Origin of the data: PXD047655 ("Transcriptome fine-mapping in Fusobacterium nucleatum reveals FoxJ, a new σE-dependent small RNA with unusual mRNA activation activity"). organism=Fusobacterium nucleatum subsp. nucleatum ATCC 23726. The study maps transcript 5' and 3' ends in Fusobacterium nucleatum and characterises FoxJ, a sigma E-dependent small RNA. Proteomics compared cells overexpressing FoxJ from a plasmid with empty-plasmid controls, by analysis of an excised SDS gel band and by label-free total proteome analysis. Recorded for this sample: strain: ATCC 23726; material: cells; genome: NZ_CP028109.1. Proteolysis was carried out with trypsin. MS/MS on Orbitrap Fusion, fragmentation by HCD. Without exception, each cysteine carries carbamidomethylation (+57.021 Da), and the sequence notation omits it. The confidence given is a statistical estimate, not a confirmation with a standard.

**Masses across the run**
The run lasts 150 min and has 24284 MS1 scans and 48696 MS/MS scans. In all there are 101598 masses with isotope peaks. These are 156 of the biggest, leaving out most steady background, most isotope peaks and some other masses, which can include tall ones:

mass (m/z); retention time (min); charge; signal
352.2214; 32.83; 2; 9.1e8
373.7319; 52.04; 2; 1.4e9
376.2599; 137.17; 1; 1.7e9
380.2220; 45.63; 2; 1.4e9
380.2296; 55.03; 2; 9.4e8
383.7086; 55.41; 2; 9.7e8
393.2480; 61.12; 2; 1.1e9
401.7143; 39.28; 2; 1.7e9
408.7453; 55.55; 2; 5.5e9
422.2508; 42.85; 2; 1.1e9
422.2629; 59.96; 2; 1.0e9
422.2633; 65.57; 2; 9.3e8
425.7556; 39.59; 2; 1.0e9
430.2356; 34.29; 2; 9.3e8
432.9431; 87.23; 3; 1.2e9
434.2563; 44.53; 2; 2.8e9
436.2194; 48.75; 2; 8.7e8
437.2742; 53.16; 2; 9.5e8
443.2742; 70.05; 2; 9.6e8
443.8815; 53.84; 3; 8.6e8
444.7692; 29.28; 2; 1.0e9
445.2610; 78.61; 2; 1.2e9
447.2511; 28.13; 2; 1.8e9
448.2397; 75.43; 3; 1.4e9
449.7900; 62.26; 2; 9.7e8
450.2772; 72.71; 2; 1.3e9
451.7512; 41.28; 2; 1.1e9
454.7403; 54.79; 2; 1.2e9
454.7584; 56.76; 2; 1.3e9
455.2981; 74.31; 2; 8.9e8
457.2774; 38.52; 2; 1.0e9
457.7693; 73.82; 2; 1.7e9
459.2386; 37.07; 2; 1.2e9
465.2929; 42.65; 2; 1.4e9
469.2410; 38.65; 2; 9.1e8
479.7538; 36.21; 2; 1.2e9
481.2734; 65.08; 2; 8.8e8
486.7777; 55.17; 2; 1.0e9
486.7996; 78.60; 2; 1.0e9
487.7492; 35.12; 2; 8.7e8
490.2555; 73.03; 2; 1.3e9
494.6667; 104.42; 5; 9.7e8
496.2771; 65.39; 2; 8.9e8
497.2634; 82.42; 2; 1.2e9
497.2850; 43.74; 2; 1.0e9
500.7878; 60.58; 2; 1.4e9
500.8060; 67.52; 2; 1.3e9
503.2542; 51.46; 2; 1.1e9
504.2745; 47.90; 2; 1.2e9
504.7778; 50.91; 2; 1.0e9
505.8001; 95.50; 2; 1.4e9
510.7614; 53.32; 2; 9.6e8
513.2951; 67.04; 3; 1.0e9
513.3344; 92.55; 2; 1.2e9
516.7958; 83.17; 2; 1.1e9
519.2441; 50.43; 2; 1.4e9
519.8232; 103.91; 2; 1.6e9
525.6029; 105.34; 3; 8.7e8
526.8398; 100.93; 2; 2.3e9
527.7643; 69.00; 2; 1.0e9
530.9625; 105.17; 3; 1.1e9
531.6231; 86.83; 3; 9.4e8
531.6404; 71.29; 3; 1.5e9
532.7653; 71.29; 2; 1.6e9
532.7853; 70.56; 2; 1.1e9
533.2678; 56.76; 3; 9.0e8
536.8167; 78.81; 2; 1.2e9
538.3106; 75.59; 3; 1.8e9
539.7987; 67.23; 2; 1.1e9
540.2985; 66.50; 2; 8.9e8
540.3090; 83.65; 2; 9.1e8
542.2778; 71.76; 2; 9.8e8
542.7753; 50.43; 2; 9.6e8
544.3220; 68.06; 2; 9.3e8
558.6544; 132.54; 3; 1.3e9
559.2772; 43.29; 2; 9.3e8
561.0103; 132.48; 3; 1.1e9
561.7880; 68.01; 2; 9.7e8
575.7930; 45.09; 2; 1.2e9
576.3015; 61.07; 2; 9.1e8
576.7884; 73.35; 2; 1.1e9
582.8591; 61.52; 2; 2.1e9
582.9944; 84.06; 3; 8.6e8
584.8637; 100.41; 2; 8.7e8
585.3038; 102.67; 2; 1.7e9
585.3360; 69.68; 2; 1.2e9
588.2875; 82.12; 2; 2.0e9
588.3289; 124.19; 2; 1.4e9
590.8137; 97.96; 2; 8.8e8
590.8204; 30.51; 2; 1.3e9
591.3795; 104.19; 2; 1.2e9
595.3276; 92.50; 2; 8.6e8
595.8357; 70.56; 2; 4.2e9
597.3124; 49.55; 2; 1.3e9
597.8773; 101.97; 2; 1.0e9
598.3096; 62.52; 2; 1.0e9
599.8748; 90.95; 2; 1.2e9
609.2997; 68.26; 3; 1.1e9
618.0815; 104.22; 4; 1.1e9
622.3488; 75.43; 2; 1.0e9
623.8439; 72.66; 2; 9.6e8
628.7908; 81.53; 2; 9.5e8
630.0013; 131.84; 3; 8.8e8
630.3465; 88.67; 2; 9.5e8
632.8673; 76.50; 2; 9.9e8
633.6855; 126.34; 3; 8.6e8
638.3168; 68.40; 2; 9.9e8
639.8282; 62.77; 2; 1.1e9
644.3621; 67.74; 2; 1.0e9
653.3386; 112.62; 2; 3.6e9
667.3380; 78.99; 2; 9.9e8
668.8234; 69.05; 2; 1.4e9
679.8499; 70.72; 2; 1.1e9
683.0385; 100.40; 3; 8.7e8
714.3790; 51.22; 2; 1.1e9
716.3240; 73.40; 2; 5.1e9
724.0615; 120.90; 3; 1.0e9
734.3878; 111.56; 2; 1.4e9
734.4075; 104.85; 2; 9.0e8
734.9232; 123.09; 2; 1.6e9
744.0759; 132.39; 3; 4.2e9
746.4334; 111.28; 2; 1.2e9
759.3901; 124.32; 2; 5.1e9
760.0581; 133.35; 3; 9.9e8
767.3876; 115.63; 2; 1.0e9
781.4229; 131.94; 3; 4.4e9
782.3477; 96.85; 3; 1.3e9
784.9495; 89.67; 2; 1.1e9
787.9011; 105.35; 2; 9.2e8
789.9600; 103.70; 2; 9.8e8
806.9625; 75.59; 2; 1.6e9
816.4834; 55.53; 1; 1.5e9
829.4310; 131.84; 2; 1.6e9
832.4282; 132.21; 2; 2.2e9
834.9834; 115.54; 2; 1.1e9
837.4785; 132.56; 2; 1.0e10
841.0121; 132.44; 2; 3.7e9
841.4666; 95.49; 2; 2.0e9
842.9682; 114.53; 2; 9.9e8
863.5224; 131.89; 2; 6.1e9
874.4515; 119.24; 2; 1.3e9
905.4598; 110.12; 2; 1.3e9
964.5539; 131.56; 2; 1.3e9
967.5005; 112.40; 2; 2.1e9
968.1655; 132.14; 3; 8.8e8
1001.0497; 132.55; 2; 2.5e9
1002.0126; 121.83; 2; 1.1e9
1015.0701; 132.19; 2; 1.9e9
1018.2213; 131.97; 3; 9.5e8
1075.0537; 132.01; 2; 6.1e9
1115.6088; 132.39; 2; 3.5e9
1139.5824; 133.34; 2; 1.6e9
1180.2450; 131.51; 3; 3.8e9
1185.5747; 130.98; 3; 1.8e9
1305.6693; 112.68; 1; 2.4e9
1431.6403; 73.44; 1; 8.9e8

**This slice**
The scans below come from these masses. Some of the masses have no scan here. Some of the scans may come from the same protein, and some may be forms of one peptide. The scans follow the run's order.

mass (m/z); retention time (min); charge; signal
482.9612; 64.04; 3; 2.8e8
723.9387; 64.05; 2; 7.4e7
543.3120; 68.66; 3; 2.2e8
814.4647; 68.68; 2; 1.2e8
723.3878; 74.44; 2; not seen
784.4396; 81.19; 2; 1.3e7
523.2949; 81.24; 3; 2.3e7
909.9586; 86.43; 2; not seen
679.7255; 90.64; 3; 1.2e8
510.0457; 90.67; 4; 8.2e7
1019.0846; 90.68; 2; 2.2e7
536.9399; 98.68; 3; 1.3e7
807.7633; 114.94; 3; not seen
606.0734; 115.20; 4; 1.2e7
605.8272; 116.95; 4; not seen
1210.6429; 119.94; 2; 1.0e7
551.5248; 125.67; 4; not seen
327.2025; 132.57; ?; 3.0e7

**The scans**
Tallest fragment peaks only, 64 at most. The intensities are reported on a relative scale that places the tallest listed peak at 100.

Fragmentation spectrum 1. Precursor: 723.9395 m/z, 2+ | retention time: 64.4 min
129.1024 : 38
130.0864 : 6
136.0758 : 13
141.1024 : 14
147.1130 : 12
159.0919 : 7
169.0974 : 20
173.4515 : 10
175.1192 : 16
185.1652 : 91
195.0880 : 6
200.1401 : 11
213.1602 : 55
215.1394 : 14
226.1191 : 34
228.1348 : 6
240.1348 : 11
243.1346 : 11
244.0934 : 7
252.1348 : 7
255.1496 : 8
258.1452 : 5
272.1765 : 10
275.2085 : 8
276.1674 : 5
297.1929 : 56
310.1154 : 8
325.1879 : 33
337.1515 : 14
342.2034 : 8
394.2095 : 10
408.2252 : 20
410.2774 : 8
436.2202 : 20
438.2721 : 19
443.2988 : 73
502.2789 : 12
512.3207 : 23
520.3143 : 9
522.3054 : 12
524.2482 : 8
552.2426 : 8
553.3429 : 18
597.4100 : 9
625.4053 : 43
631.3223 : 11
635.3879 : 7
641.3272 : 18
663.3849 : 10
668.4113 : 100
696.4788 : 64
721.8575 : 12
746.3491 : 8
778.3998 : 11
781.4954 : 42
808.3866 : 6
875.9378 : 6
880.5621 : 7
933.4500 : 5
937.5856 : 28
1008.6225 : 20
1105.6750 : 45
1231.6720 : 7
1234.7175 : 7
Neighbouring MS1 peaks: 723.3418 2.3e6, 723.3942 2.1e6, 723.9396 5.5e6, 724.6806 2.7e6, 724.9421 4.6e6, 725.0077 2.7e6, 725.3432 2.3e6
Fragment annotation: 129.10 y1-H2O; 130.09 y1-NH3; 141.10 int(PA-CO); 147.11 y1; 169.10 int(PA); 185.17 a2; 200.14 int(AK); 213.16 b2; 215.14 int(IE-CO); 226.12 int(PQ); 228.13 int(AGV); 243.13 int(IE); 275.21 y2; 297.19 int(PAK); 325.19 int(PAGV); 342.20 b3; 394.21 int(PQPA); 438.27 int(VLPQ); 443.30 y4; 522.31 int(PQPAK); 553.34 y11^2; 668.41 y6; 781.50 y7; 880.56 y8; 937.59 y9; 1008.62 y10; 1105.68 y11; 1234.72 y12
Proposed peptide: VIEPAGVLPQPAKK
Reliability: firm, 99%
Competing matches: none close
From: L-erythro-3,5-diaminohexanoate dehydrogenase (kdd, Q8RHX3)

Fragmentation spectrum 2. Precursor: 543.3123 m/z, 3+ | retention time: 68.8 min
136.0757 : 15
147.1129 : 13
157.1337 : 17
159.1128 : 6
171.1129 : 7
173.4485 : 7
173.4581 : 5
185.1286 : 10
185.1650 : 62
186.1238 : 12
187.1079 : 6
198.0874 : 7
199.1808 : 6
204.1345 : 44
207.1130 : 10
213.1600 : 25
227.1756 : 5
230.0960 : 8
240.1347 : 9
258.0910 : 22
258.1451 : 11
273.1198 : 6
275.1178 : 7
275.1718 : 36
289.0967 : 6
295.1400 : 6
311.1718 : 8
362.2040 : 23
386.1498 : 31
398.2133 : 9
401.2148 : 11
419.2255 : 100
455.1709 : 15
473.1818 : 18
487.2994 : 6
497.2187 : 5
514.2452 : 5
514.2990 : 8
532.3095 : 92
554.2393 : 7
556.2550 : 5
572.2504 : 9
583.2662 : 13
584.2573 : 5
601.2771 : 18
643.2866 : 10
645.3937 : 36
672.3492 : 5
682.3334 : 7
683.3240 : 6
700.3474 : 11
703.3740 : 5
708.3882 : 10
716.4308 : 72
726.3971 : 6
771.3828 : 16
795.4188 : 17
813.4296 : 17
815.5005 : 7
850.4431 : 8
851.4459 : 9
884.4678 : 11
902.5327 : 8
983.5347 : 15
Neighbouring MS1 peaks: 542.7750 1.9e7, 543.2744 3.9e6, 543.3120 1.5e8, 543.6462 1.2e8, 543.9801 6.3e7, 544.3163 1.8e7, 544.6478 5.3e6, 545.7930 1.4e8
Fragment annotation: 147.11 y1; 157.13 int(AI-CO); 171.11 int(VA); 185.13 int(AI); 185.17 a2; 186.12 y2-H2O; 187.11 y2-NH3; 199.18 int(IL-CO); 204.13 y2; 213.16 b2; 227.18 int(IL); 230.10 int(PC-CO); 258.09 int(PC); 258.15 y3-NH3; 273.12 int(GSAG); 275.17 y3; 289.10 int(CQ); 362.20 y4; 386.15 int(PCQ); 398.21 b7-H2O^2; 401.21 y5-H2O; 419.23 y5; 473.18 int(PCQS); 514.25 int(KPCQ); 514.30 y6-H2O; 532.31 y6; 572.25 int(PCQSV); 643.29 int(PCQSVA); 645.39 y7; 708.39 y14^2; 716.43 y8; 726.40 b6; 795.42 b7-H2O; 813.43 b7; 815.50 y9; 902.53 y10; 983.53 b9
Proposed peptide: LVKPCQSVAILGSAGK
Reliability: firm, 99%
Competing matches: none close
From: L-erythro-3,5-diaminohexanoate dehydrogenase (kdd, Q8RHX3)

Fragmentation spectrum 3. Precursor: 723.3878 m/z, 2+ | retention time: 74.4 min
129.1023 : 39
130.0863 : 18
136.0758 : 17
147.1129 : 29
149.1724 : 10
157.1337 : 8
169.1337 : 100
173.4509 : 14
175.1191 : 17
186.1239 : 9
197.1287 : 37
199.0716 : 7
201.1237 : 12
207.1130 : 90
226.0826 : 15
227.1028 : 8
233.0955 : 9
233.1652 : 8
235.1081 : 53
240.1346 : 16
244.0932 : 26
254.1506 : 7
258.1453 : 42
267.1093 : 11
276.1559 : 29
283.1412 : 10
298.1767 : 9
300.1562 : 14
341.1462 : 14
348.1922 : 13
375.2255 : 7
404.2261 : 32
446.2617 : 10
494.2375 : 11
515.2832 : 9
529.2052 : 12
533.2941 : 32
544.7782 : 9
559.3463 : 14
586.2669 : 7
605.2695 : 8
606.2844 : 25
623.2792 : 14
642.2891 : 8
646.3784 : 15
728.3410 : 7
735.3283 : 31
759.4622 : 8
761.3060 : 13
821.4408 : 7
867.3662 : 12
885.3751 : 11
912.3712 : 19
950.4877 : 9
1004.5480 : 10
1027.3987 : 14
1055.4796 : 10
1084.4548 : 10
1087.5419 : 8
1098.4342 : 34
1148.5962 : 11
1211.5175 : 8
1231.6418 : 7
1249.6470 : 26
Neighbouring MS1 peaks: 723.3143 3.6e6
Fragment annotation: 129.10 y1-H2O; 130.09 y1-NH3; 147.11 y1; 169.13 a2; 197.13 b2; 258.15 y2-H2O; 276.16 y2; 298.18 b3; 375.23 y3; 515.28 y5-H2O; 533.29 y5; 646.38 y6; 759.46 y7; 1004.55 y10; 1148.60 y12; 1231.64 y13-H2O; 1249.65 y13
Proposed peptide: PVTGSGGMLIGTVEK
Reliability: firm, 99%
Competing matches: none close
From: L-erythro-3,5-diaminohexanoate dehydrogenase (kdd, Q8RHX3)

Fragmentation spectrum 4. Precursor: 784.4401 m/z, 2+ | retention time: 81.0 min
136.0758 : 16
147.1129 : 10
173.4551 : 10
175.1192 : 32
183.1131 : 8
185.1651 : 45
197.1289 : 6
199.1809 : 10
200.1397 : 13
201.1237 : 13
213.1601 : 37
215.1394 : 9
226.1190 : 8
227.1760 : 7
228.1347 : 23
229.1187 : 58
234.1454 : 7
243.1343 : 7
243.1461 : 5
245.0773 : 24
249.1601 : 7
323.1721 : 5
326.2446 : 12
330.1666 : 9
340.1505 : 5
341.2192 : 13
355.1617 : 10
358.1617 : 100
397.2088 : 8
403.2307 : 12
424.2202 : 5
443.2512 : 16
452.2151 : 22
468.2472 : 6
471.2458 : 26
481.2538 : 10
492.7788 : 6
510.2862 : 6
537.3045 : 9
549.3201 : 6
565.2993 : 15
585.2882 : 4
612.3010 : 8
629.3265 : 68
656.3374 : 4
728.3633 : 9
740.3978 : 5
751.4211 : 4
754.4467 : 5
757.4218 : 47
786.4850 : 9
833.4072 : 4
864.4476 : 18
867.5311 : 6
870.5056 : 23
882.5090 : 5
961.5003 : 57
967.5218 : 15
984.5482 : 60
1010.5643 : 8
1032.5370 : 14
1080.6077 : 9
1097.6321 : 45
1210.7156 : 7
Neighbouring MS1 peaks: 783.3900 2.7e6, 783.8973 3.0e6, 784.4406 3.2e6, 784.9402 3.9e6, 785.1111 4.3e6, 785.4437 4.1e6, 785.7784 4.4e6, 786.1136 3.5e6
Fragment annotation: 175.12 y1; 199.18 int(II-CO); 200.14 int(IN-CO); 201.12 a2; 215.14 int(EI-CO); 227.18 int(II); 228.13 int(IN); 229.12 b2; 243.13 int(EI); 245.08 int(DE); 330.17 a3; 340.15 b3-H2O; 341.22 int(IIN); 358.16 b3; 403.23 y3; 443.25 a4; 471.25 b4; 492.78 y8^2; 549.32 y9^2; 612.30 y5-NH3; 629.33 y5; 740.40 y6-NH3; 757.42 y6; 870.51 y7; 967.52 y8-NH3; 984.55 y8; 1080.61 y9-NH3; 1097.63 y9; 1210.72 y10
Proposed peptide: IDEIINIKPEIDR
Reliability: firm, 99%
Competing matches: none close
From: L-erythro-3,5-diaminohexanoate dehydrogenase (kdd, Q8RHX3)

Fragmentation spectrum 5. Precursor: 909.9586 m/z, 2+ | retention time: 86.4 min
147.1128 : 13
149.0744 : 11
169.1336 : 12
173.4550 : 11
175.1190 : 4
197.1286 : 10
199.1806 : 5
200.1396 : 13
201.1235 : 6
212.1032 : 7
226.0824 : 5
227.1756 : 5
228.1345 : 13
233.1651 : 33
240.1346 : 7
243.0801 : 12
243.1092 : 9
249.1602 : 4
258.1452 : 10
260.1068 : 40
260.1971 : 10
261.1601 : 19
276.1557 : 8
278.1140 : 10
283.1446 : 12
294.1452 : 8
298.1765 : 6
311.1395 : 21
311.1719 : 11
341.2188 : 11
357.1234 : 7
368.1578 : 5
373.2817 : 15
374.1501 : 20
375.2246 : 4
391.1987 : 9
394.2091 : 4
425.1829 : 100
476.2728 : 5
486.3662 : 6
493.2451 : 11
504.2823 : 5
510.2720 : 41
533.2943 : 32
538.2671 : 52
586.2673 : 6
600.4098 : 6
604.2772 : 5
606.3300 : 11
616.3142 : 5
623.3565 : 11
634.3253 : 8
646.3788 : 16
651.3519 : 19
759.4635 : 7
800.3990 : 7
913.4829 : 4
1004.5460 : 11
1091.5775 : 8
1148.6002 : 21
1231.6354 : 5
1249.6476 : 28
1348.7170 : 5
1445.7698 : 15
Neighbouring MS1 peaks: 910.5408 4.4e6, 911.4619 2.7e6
Relative to scan 3, this peptide measures about 373.14 Da heavier. Recurring here: that scan's y2, y3, y5, y6, y7, y10, y12 and y13.
Fragment annotation: 147.11 y1; 243.08 b2-NH3; 258.15 y2-H2O; 260.11 b2; 276.16 y2; 298.18 int(PVT); 311.17 int(NPV); 357.12 b3-NH3; 374.15 b3; 375.22 y3; 476.27 y4; 533.29 y5; 646.38 y6; 759.46 y7; 1004.55 y10; 1091.58 y11; 1148.60 y12; 1231.64 y13-H2O; 1249.65 y13; 1348.72 y14; 1445.77 y15
Proposed peptide: MQNPVTGSGGMLIGTVEK
Reliability: firm, 99%
Competing matches: none close
From: L-erythro-3,5-diaminohexanoate dehydrogenase (kdd, Q8RHX3)

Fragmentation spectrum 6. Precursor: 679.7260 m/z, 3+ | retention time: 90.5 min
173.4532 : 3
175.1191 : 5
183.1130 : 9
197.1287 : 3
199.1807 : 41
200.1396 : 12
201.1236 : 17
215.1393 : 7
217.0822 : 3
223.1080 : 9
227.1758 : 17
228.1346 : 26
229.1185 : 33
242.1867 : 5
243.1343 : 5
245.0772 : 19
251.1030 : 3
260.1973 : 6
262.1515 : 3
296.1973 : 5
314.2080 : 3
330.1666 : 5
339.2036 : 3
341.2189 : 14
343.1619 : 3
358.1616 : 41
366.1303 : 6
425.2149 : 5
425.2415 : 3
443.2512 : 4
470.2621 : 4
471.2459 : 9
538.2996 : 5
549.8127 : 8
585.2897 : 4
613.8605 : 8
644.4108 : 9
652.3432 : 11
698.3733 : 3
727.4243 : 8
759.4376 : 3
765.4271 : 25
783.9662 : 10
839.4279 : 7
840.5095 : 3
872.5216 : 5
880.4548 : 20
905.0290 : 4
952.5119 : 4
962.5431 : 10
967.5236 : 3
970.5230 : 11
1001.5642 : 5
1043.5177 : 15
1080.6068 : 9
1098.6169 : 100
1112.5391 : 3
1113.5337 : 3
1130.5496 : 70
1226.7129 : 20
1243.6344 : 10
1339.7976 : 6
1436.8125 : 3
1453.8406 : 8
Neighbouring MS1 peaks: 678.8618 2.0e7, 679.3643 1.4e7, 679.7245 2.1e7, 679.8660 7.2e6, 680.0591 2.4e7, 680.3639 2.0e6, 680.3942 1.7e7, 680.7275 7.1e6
Relative to scan 4, the neutral mass is about 469.29 Da heavier. The peaks in common include scan 4's b2, b3 and b4. Shifted by that mass: scan 4's y1 to 644.41 (y5 here), y3 to 872.52 (y7 here), y5 to 1098.62 (y9 here), y6 to 1226.71 (y10 here), y7 to 1339.80 (y11 here).
Fragment annotation: 200.14 int(IN-CO); 201.12 a2; 215.14 int(EI-CO); 217.08 int(DE-CO); 228.13 int(IN); 229.12 b2; 242.19 y2-H2O; 243.13 int(EI); 245.08 int(DE); 260.20 y2; 330.17 a3; 341.22 int(IIN); 358.16 b3; 443.25 a4; 470.26 int(EIIN); 471.25 b4; 549.81 y9^2; 613.86 y10^2; 644.41 y5; 698.37 b6; 727.42 y12^2; 759.44 y6; 783.97 y13^2; 840.51 y14^2; 872.52 y7; 905.03 y15^2; 962.54 y16^2; 1001.56 y8; 1080.61 y9-H2O; 1098.62 y9; 1226.71 y10; 1339.80 y11; 1436.81 y12-NH3; 1453.84 y12
Proposed peptide: IDEIINIKPEIDRVEIK
Reliability: firm, 99%
Competing matches: none close
From: L-erythro-3,5-diaminohexanoate dehydrogenase (kdd, Q8RHX3)
Likely co-fragmented peptide: ILSYDLNLYSR, charge 2, m/z 678.86; its peaks: 175.12 y1; 227.18 b2; 262.15 y2; 314.21 b3; 425.21 y3; 538.30 y4; 652.34 y5; 765.43 y6; 880.45 y7; 1043.52 y8; 1130.55 y9; 1243.63 y10

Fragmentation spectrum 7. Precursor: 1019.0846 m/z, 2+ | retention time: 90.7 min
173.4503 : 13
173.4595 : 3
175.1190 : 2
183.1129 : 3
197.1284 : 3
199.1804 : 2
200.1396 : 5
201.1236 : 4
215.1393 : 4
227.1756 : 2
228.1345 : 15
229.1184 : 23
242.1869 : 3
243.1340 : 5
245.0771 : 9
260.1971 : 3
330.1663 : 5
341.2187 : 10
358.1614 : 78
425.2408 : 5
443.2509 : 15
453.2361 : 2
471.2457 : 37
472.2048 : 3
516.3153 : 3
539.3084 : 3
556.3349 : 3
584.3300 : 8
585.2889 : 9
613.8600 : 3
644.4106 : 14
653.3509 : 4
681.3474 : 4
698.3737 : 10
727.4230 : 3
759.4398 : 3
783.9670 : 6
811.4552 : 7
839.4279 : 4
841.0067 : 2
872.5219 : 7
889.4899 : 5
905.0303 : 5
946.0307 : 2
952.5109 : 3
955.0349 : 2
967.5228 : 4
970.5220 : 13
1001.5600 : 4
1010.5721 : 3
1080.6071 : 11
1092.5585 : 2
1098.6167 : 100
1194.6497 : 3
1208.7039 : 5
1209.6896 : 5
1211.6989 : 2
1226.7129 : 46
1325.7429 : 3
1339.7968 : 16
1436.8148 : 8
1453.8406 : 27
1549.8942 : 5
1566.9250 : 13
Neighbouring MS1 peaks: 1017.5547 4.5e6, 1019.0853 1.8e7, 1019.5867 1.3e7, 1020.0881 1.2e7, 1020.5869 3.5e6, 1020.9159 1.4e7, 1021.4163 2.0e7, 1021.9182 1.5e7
Same neutral mass as scan 6, in a different charge state and at about the same time. The peaks in common include scan 6's y9, y10, y10^2, y11, y12, y12^2, y13^2 and y15^2.
Fragment annotation: 199.18 int(II-CO); 200.14 int(IN-CO); 201.12 a2; 215.14 int(EI-CO); 227.18 int(II); 228.13 int(IN); 229.12 b2; 242.19 y2-H2O; 243.13 int(EI); 245.08 int(DE); 260.20 y2; 330.17 a3; 341.22 int(IIN); 358.16 b3; 443.25 a4; 453.24 b4-H2O; 471.25 b4; 556.33 a5; 584.33 b5; 613.86 y10^2; 644.41 y5; 681.35 b6-NH3; 698.37 b6; 727.42 y12^2; 759.44 y6; 783.97 y13^2; 811.46 b7; 872.52 y7; 889.49 b15^2; 905.03 y15^2; 946.03 b16^2; 1001.56 y8; 1010.57 parent-NH3^2; 1080.61 y9-H2O; 1098.62 y9; 1208.70 y10-H2O; 1209.69 y10-NH3; 1226.71 y10; 1339.80 y11; 1436.81 y12-NH3; 1453.84 y12; 1549.89 y13-NH3; 1566.93 y13
Proposed peptide: IDEIINIKPEIDRVEIK
Reliability: firm, 99%
Competing matches: none close
From: L-erythro-3,5-diaminohexanoate dehydrogenase (kdd, Q8RHX3)

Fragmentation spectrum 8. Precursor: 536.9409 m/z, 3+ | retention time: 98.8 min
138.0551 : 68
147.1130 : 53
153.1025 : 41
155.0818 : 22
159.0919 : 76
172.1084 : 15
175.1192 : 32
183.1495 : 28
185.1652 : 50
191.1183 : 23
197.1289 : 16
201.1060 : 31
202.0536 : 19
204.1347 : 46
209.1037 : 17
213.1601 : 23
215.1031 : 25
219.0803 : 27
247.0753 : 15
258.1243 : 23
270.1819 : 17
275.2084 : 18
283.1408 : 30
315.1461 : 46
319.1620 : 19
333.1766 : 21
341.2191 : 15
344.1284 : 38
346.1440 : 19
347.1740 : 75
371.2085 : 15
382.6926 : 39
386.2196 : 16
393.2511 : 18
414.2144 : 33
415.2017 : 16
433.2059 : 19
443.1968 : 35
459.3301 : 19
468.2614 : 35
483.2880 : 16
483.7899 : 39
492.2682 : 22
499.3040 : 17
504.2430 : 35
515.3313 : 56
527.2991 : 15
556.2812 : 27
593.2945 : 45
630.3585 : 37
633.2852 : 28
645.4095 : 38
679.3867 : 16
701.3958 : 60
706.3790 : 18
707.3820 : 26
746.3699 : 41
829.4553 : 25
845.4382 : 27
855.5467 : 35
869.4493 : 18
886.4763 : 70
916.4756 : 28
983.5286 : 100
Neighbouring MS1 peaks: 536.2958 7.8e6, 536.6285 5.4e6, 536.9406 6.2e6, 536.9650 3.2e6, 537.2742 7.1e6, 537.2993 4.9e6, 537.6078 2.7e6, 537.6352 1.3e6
Fragment annotation: 147.11 y1; 201.11 a2; 204.13 y2; 319.16 y3; 344.13 b3; 346.14 int(MDV); 347.17 b6^2; 382.69 b7^2; 414.21 y8-H2O^2; 415.20 a4; 433.21 y4; 443.20 b4; 504.24 y5; 556.28 b5; 633.29 y6; 746.37 y7; 845.44 y8; 916.48 y9
Proposed peptide: PMDVLHAVLEANDGK
Reliability: firm, 99%
Competing matches: none close
From: a variant or close relative of L-erythro-3,5-diaminohexanoate dehydrogenase (kdd, Q8RHX3)

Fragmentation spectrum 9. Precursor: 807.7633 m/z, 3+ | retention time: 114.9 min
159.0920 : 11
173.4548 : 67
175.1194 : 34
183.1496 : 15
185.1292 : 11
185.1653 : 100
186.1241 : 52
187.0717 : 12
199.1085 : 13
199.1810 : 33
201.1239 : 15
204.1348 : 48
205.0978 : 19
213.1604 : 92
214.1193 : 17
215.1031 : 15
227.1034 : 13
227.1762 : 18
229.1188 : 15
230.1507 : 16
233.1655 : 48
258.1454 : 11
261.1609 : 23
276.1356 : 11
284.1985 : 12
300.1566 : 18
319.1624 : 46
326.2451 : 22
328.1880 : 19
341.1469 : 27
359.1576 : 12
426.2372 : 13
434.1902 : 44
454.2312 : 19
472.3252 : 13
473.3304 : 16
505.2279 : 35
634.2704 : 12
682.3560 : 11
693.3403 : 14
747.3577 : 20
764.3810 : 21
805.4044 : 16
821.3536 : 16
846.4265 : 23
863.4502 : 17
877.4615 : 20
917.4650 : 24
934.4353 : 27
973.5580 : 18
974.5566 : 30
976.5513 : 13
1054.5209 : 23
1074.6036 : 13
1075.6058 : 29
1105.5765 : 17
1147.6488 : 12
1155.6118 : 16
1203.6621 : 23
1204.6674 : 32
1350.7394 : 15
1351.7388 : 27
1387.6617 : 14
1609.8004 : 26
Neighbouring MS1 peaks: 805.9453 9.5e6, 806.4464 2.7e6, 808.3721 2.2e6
Fragment annotation: 185.17 a2; 186.12 y2-H2O; 204.13 y2; 213.16 b2; 284.20 int(VIA); 300.16 int(IAD); 319.16 y3; 326.25 b3; 328.19 int(DVL); 359.16 int(ADAT); 434.19 y4; 505.23 y5; 634.27 y6; 682.36 y13-H2O^2; 693.34 int(PMDVLH); 747.36 y7; 805.40 y15^2; 846.43 y8; 917.47 y9; 1054.52 y10; 1155.61 b11; 1350.74 b13-NH3; 1609.80 y15
Proposed peptide: IVIADATKPMDVLHAVLEAN[Deamidated]DGK
Reliability: firm, 99%
Competing matches: none close
From: a variant or close relative of L-erythro-3,5-diaminohexanoate dehydrogenase (kdd, Q8RHX3)

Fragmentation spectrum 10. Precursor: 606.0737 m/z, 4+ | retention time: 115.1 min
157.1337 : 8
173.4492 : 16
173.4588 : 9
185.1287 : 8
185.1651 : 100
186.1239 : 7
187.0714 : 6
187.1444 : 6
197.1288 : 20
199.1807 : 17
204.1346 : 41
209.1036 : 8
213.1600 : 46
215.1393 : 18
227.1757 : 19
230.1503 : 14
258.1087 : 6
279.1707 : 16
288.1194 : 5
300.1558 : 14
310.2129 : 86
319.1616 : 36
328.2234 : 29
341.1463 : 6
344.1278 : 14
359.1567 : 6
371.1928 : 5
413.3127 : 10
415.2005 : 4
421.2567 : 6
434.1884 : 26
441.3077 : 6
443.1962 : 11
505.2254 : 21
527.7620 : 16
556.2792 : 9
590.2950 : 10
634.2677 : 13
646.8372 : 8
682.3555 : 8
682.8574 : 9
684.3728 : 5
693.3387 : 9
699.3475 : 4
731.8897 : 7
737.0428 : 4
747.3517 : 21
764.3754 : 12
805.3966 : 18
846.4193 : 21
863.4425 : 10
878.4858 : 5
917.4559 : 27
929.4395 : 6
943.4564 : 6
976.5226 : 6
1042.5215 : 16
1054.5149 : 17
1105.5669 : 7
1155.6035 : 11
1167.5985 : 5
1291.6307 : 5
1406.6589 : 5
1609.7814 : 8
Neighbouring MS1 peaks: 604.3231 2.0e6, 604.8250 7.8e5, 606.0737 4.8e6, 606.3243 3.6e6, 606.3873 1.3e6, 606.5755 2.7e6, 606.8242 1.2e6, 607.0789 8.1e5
Same neutral mass as scan 9, at another charge and at about the same time. Recurring here: that scan's y5, y6, y7, y8, y9, y10, y15 and y15^2.
Fragment annotation: 157.13 int(IA-CO); 185.13 int(IA); 185.17 a2; 186.12 y2-H2O; 187.07 int(AD); 204.13 y2; 209.10 int(HA); 213.16 b2; 230.15 int(TK); 258.11 int(ADA); 288.12 int(DAT); 300.16 int(IAD); 319.16 y3; 344.13 int(PMD); 359.16 int(ADAT); 371.19 int(IADA); 415.20 y8-NH3^2; 421.26 int(VLHA); 434.19 y4; 443.20 int(PMDV); 505.23 y5; 527.76 y10^2; 556.28 int(PMDVL); 634.27 y6; 693.34 int(PMDVLH); 699.35 y20^3; 737.04 y21^3; 747.35 y7; 805.40 y15^2; 846.42 y8; 917.46 y9; 1054.51 y10; 1155.60 b11; 1167.60 y11; 1609.78 y15
Proposed peptide: IVIADATKPMDVLHAVLEAN[Deamidated]DGK
Reliability: firm, 99%
Competing matches: none close
From: a variant or close relative of L-erythro-3,5-diaminohexanoate dehydrogenase (kdd, Q8RHX3)

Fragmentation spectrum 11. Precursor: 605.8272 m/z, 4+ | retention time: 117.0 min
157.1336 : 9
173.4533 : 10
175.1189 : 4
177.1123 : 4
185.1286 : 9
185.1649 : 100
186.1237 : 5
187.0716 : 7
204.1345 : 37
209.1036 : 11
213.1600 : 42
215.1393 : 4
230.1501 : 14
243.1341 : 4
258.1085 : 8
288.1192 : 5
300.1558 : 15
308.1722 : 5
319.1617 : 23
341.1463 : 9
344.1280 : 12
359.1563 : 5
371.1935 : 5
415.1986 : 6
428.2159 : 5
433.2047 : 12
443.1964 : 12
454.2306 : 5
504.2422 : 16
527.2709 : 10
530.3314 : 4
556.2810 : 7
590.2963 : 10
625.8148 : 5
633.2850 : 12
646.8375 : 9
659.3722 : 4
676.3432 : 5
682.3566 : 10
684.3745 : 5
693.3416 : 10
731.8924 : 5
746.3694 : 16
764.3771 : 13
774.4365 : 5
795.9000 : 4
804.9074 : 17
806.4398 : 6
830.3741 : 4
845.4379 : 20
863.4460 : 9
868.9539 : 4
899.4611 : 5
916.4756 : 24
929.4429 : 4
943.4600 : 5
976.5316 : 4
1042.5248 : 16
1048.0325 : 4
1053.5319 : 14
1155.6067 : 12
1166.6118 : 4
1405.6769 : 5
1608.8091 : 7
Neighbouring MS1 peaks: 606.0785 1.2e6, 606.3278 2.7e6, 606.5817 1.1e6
Compared with scan 10, this peptide measures about 0.99 Da lighter. Recurring here: that scan's b2, b11, y2 and y3. Moved by the same mass: that scan's y4 to 433.20, y5 to 504.24, y6 to 633.29, y7 to 746.37, y8 to 845.44.
Fragment annotation: 157.13 int(IA-CO); 185.13 int(IA); 185.16 a2; 186.12 y2-H2O; 187.07 int(AD); 204.13 y2; 209.10 int(HA); 213.16 b2; 215.14 int(LE-CO); 230.15 int(TK); 243.13 int(LE); 258.11 int(ADA); 288.12 int(DAT); 300.16 int(IAD); 308.17 int(HAV); 319.16 y3; 344.13 int(PMD); 359.16 int(ADAT); 371.19 int(IADA); 415.20 y4-H2O; 428.22 int(LEAN); 433.20 y4; 443.20 int(PMDV); 504.24 y5; 527.27 y10^2; 556.28 int(PMDVL); 633.29 y6; 693.34 int(PMDVLH); 746.37 y7; 795.90 y15-H2O^2; 804.91 y15^2; 845.44 y8; 868.95 y16^2; 916.48 y9; 1048.03 y20^2; 1053.53 y10; 1155.61 b11; 1166.61 y11; 1608.81 y15
Proposed peptide: IVIADATKPMDVLHAVLEANDGK
Reliability: firm, 99%
Competing matches: none close
From: a variant or close relative of L-erythro-3,5-diaminohexanoate dehydrogenase (kdd, Q8RHX3)

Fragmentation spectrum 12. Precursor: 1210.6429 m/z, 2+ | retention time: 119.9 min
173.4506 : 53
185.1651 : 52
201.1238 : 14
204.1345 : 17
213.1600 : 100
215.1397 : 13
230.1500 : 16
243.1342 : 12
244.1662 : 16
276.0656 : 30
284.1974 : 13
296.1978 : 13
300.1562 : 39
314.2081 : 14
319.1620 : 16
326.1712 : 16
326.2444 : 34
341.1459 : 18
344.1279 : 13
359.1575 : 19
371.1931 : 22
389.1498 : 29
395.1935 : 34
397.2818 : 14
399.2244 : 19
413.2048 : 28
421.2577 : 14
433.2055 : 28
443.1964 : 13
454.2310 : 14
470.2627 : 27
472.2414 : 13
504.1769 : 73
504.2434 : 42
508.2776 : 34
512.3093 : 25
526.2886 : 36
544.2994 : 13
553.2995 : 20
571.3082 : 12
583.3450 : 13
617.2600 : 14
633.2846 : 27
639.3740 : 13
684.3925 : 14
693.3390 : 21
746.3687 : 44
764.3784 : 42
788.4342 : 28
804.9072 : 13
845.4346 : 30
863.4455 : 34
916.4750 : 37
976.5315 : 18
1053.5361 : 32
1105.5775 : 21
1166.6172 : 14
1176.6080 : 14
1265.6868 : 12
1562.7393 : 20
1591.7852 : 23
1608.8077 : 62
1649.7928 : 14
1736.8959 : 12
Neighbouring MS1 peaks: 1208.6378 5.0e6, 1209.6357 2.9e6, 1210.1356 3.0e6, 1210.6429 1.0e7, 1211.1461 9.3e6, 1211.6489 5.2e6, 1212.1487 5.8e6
Same neutral mass as scan 11, in a different charge state, but 3 min later. The peaks in common include scan 11's y6, y7, y8, y9, y10, y11, y15 and y15^2.
Fragment annotation: 185.17 a2; 204.13 y2; 213.16 b2; 215.14 int(LE-CO); 230.15 int(TK); 243.13 int(LE); 284.20 int(VIA); 300.16 int(IAD); 319.16 y3; 326.24 b3; 344.13 int(PMD); 359.16 int(ADAT); 371.19 int(IADA); 397.28 b4; 399.22 int(VIAD); 421.26 int(VLHA); 433.21 y4; 443.20 int(PMDV); 504.24 y5; 512.31 b5; 583.35 b6; 633.28 y6; 684.39 b7; 693.34 int(PMDVLH); 746.37 y7; 788.43 b15^2; 804.91 y15^2; 845.43 y8; 916.48 y9; 1053.54 y10; 1166.62 y11; 1265.69 y12; 1591.79 y15-NH3; 1608.81 y15; 1736.90 y16
Proposed peptide: IVIADATKPMDVLHAVLEANDGK
Reliability: firm, 99%
Competing matches: none close
From: a variant or close relative of L-erythro-3,5-diaminohexanoate dehydrogenase (kdd, Q8RHX3)

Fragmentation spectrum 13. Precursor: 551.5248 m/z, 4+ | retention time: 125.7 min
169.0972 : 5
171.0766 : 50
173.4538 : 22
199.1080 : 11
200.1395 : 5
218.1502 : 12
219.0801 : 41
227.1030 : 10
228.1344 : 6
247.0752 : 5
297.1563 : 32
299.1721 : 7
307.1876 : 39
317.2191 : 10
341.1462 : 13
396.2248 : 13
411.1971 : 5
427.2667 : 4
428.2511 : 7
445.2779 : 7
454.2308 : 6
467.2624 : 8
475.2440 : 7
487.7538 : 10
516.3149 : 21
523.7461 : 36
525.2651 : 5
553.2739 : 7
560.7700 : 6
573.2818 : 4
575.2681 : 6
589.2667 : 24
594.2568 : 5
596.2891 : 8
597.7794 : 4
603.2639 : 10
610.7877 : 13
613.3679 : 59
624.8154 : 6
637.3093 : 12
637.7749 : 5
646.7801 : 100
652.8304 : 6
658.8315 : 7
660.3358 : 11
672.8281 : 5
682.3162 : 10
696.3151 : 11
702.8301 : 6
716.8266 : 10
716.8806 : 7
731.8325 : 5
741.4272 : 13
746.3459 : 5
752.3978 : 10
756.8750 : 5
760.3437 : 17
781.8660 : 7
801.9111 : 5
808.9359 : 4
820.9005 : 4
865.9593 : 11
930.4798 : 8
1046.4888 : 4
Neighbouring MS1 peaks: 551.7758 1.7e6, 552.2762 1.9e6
Fragment annotation: 200.14 y2-H2O; 218.15 y2; 219.08 a2; 228.13 int(VAG); 247.08 b2; 297.16 int(PAQ); 299.17 int(NLA); 307.19 y6^2; 317.22 y3; 341.15 int(PEN); 396.22 int(PAQV); 427.27 y4-H2O; 428.25 y4-NH3; 445.28 y4; 454.23 int(PENL); 467.26 int(PAQVA); 516.31 y5; 523.75 y11-H2O^2; 525.27 int(PENLA); 613.37 y6; 624.82 y13^2; 660.34 y14^2; 716.88 y15^2; 741.43 y8; 752.40 y16^2; 808.94 y17^2; 865.96 y18^2; 930.48 y19^2; 1046.49 y11-H2O
Proposed peptide: DMPENLALAALDVAGAPAQVAK, carrying a calcium ion in place of two protons (+37.947 Da) at an undetermined site
Reliability: good, 90%
Competing matches: none close
From: L-erythro-3,5-diaminohexanoate dehydrogenase (kdd, Q8RHX3)

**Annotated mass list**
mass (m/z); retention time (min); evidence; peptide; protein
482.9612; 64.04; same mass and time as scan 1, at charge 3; VIEPAGVLPQPAKK; kdd
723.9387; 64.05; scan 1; VIEPAGVLPQPAKK; kdd
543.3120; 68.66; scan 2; LVKPCQSVAILGSAGK; kdd
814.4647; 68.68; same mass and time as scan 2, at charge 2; LVKPCQSVAILGSAGK; kdd
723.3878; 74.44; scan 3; PVTGSGGMLIGTVEK; kdd
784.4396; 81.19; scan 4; IDEIINIKPEIDR; kdd
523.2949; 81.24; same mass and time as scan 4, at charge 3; IDEIINIKPEIDR; kdd
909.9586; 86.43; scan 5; MQNPVTGSGGMLIGTVEK; kdd
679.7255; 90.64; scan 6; IDEIINIKPEIDRVEIK; kdd
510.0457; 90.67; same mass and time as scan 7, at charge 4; IDEIINIKPEIDRVEIK; kdd
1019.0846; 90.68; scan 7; IDEIINIKPEIDRVEIK; kdd
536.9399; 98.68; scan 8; PMDVLHAVLEANDGK; a variant or close relative of kdd
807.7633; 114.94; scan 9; IVIADATKPMDVLHAVLEAN[Deamidated]DGK; a variant or close relative of kdd
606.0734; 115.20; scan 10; IVIADATKPMDVLHAVLEAN[Deamidated]DGK; a variant or close relative of kdd
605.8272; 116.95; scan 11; IVIADATKPMDVLHAVLEANDGK; a variant or close relative of kdd
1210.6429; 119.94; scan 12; IVIADATKPMDVLHAVLEANDGK; a variant or close relative of kdd
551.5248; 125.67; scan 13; DMPENLALAALDVAGAPAQVAK plus a calcium ion in place of two protons (+37.947 Da), site not determined; kdd
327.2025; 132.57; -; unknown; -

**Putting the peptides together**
- Scans 1, 2, 3, 4, 5, 6, 7, 8, 9, 10, 11, 12 and 13: 9 peptides of L-erythro-3,5-diaminohexanoate dehydrogenase (kdd, Q8RHX3) or of its close relatives.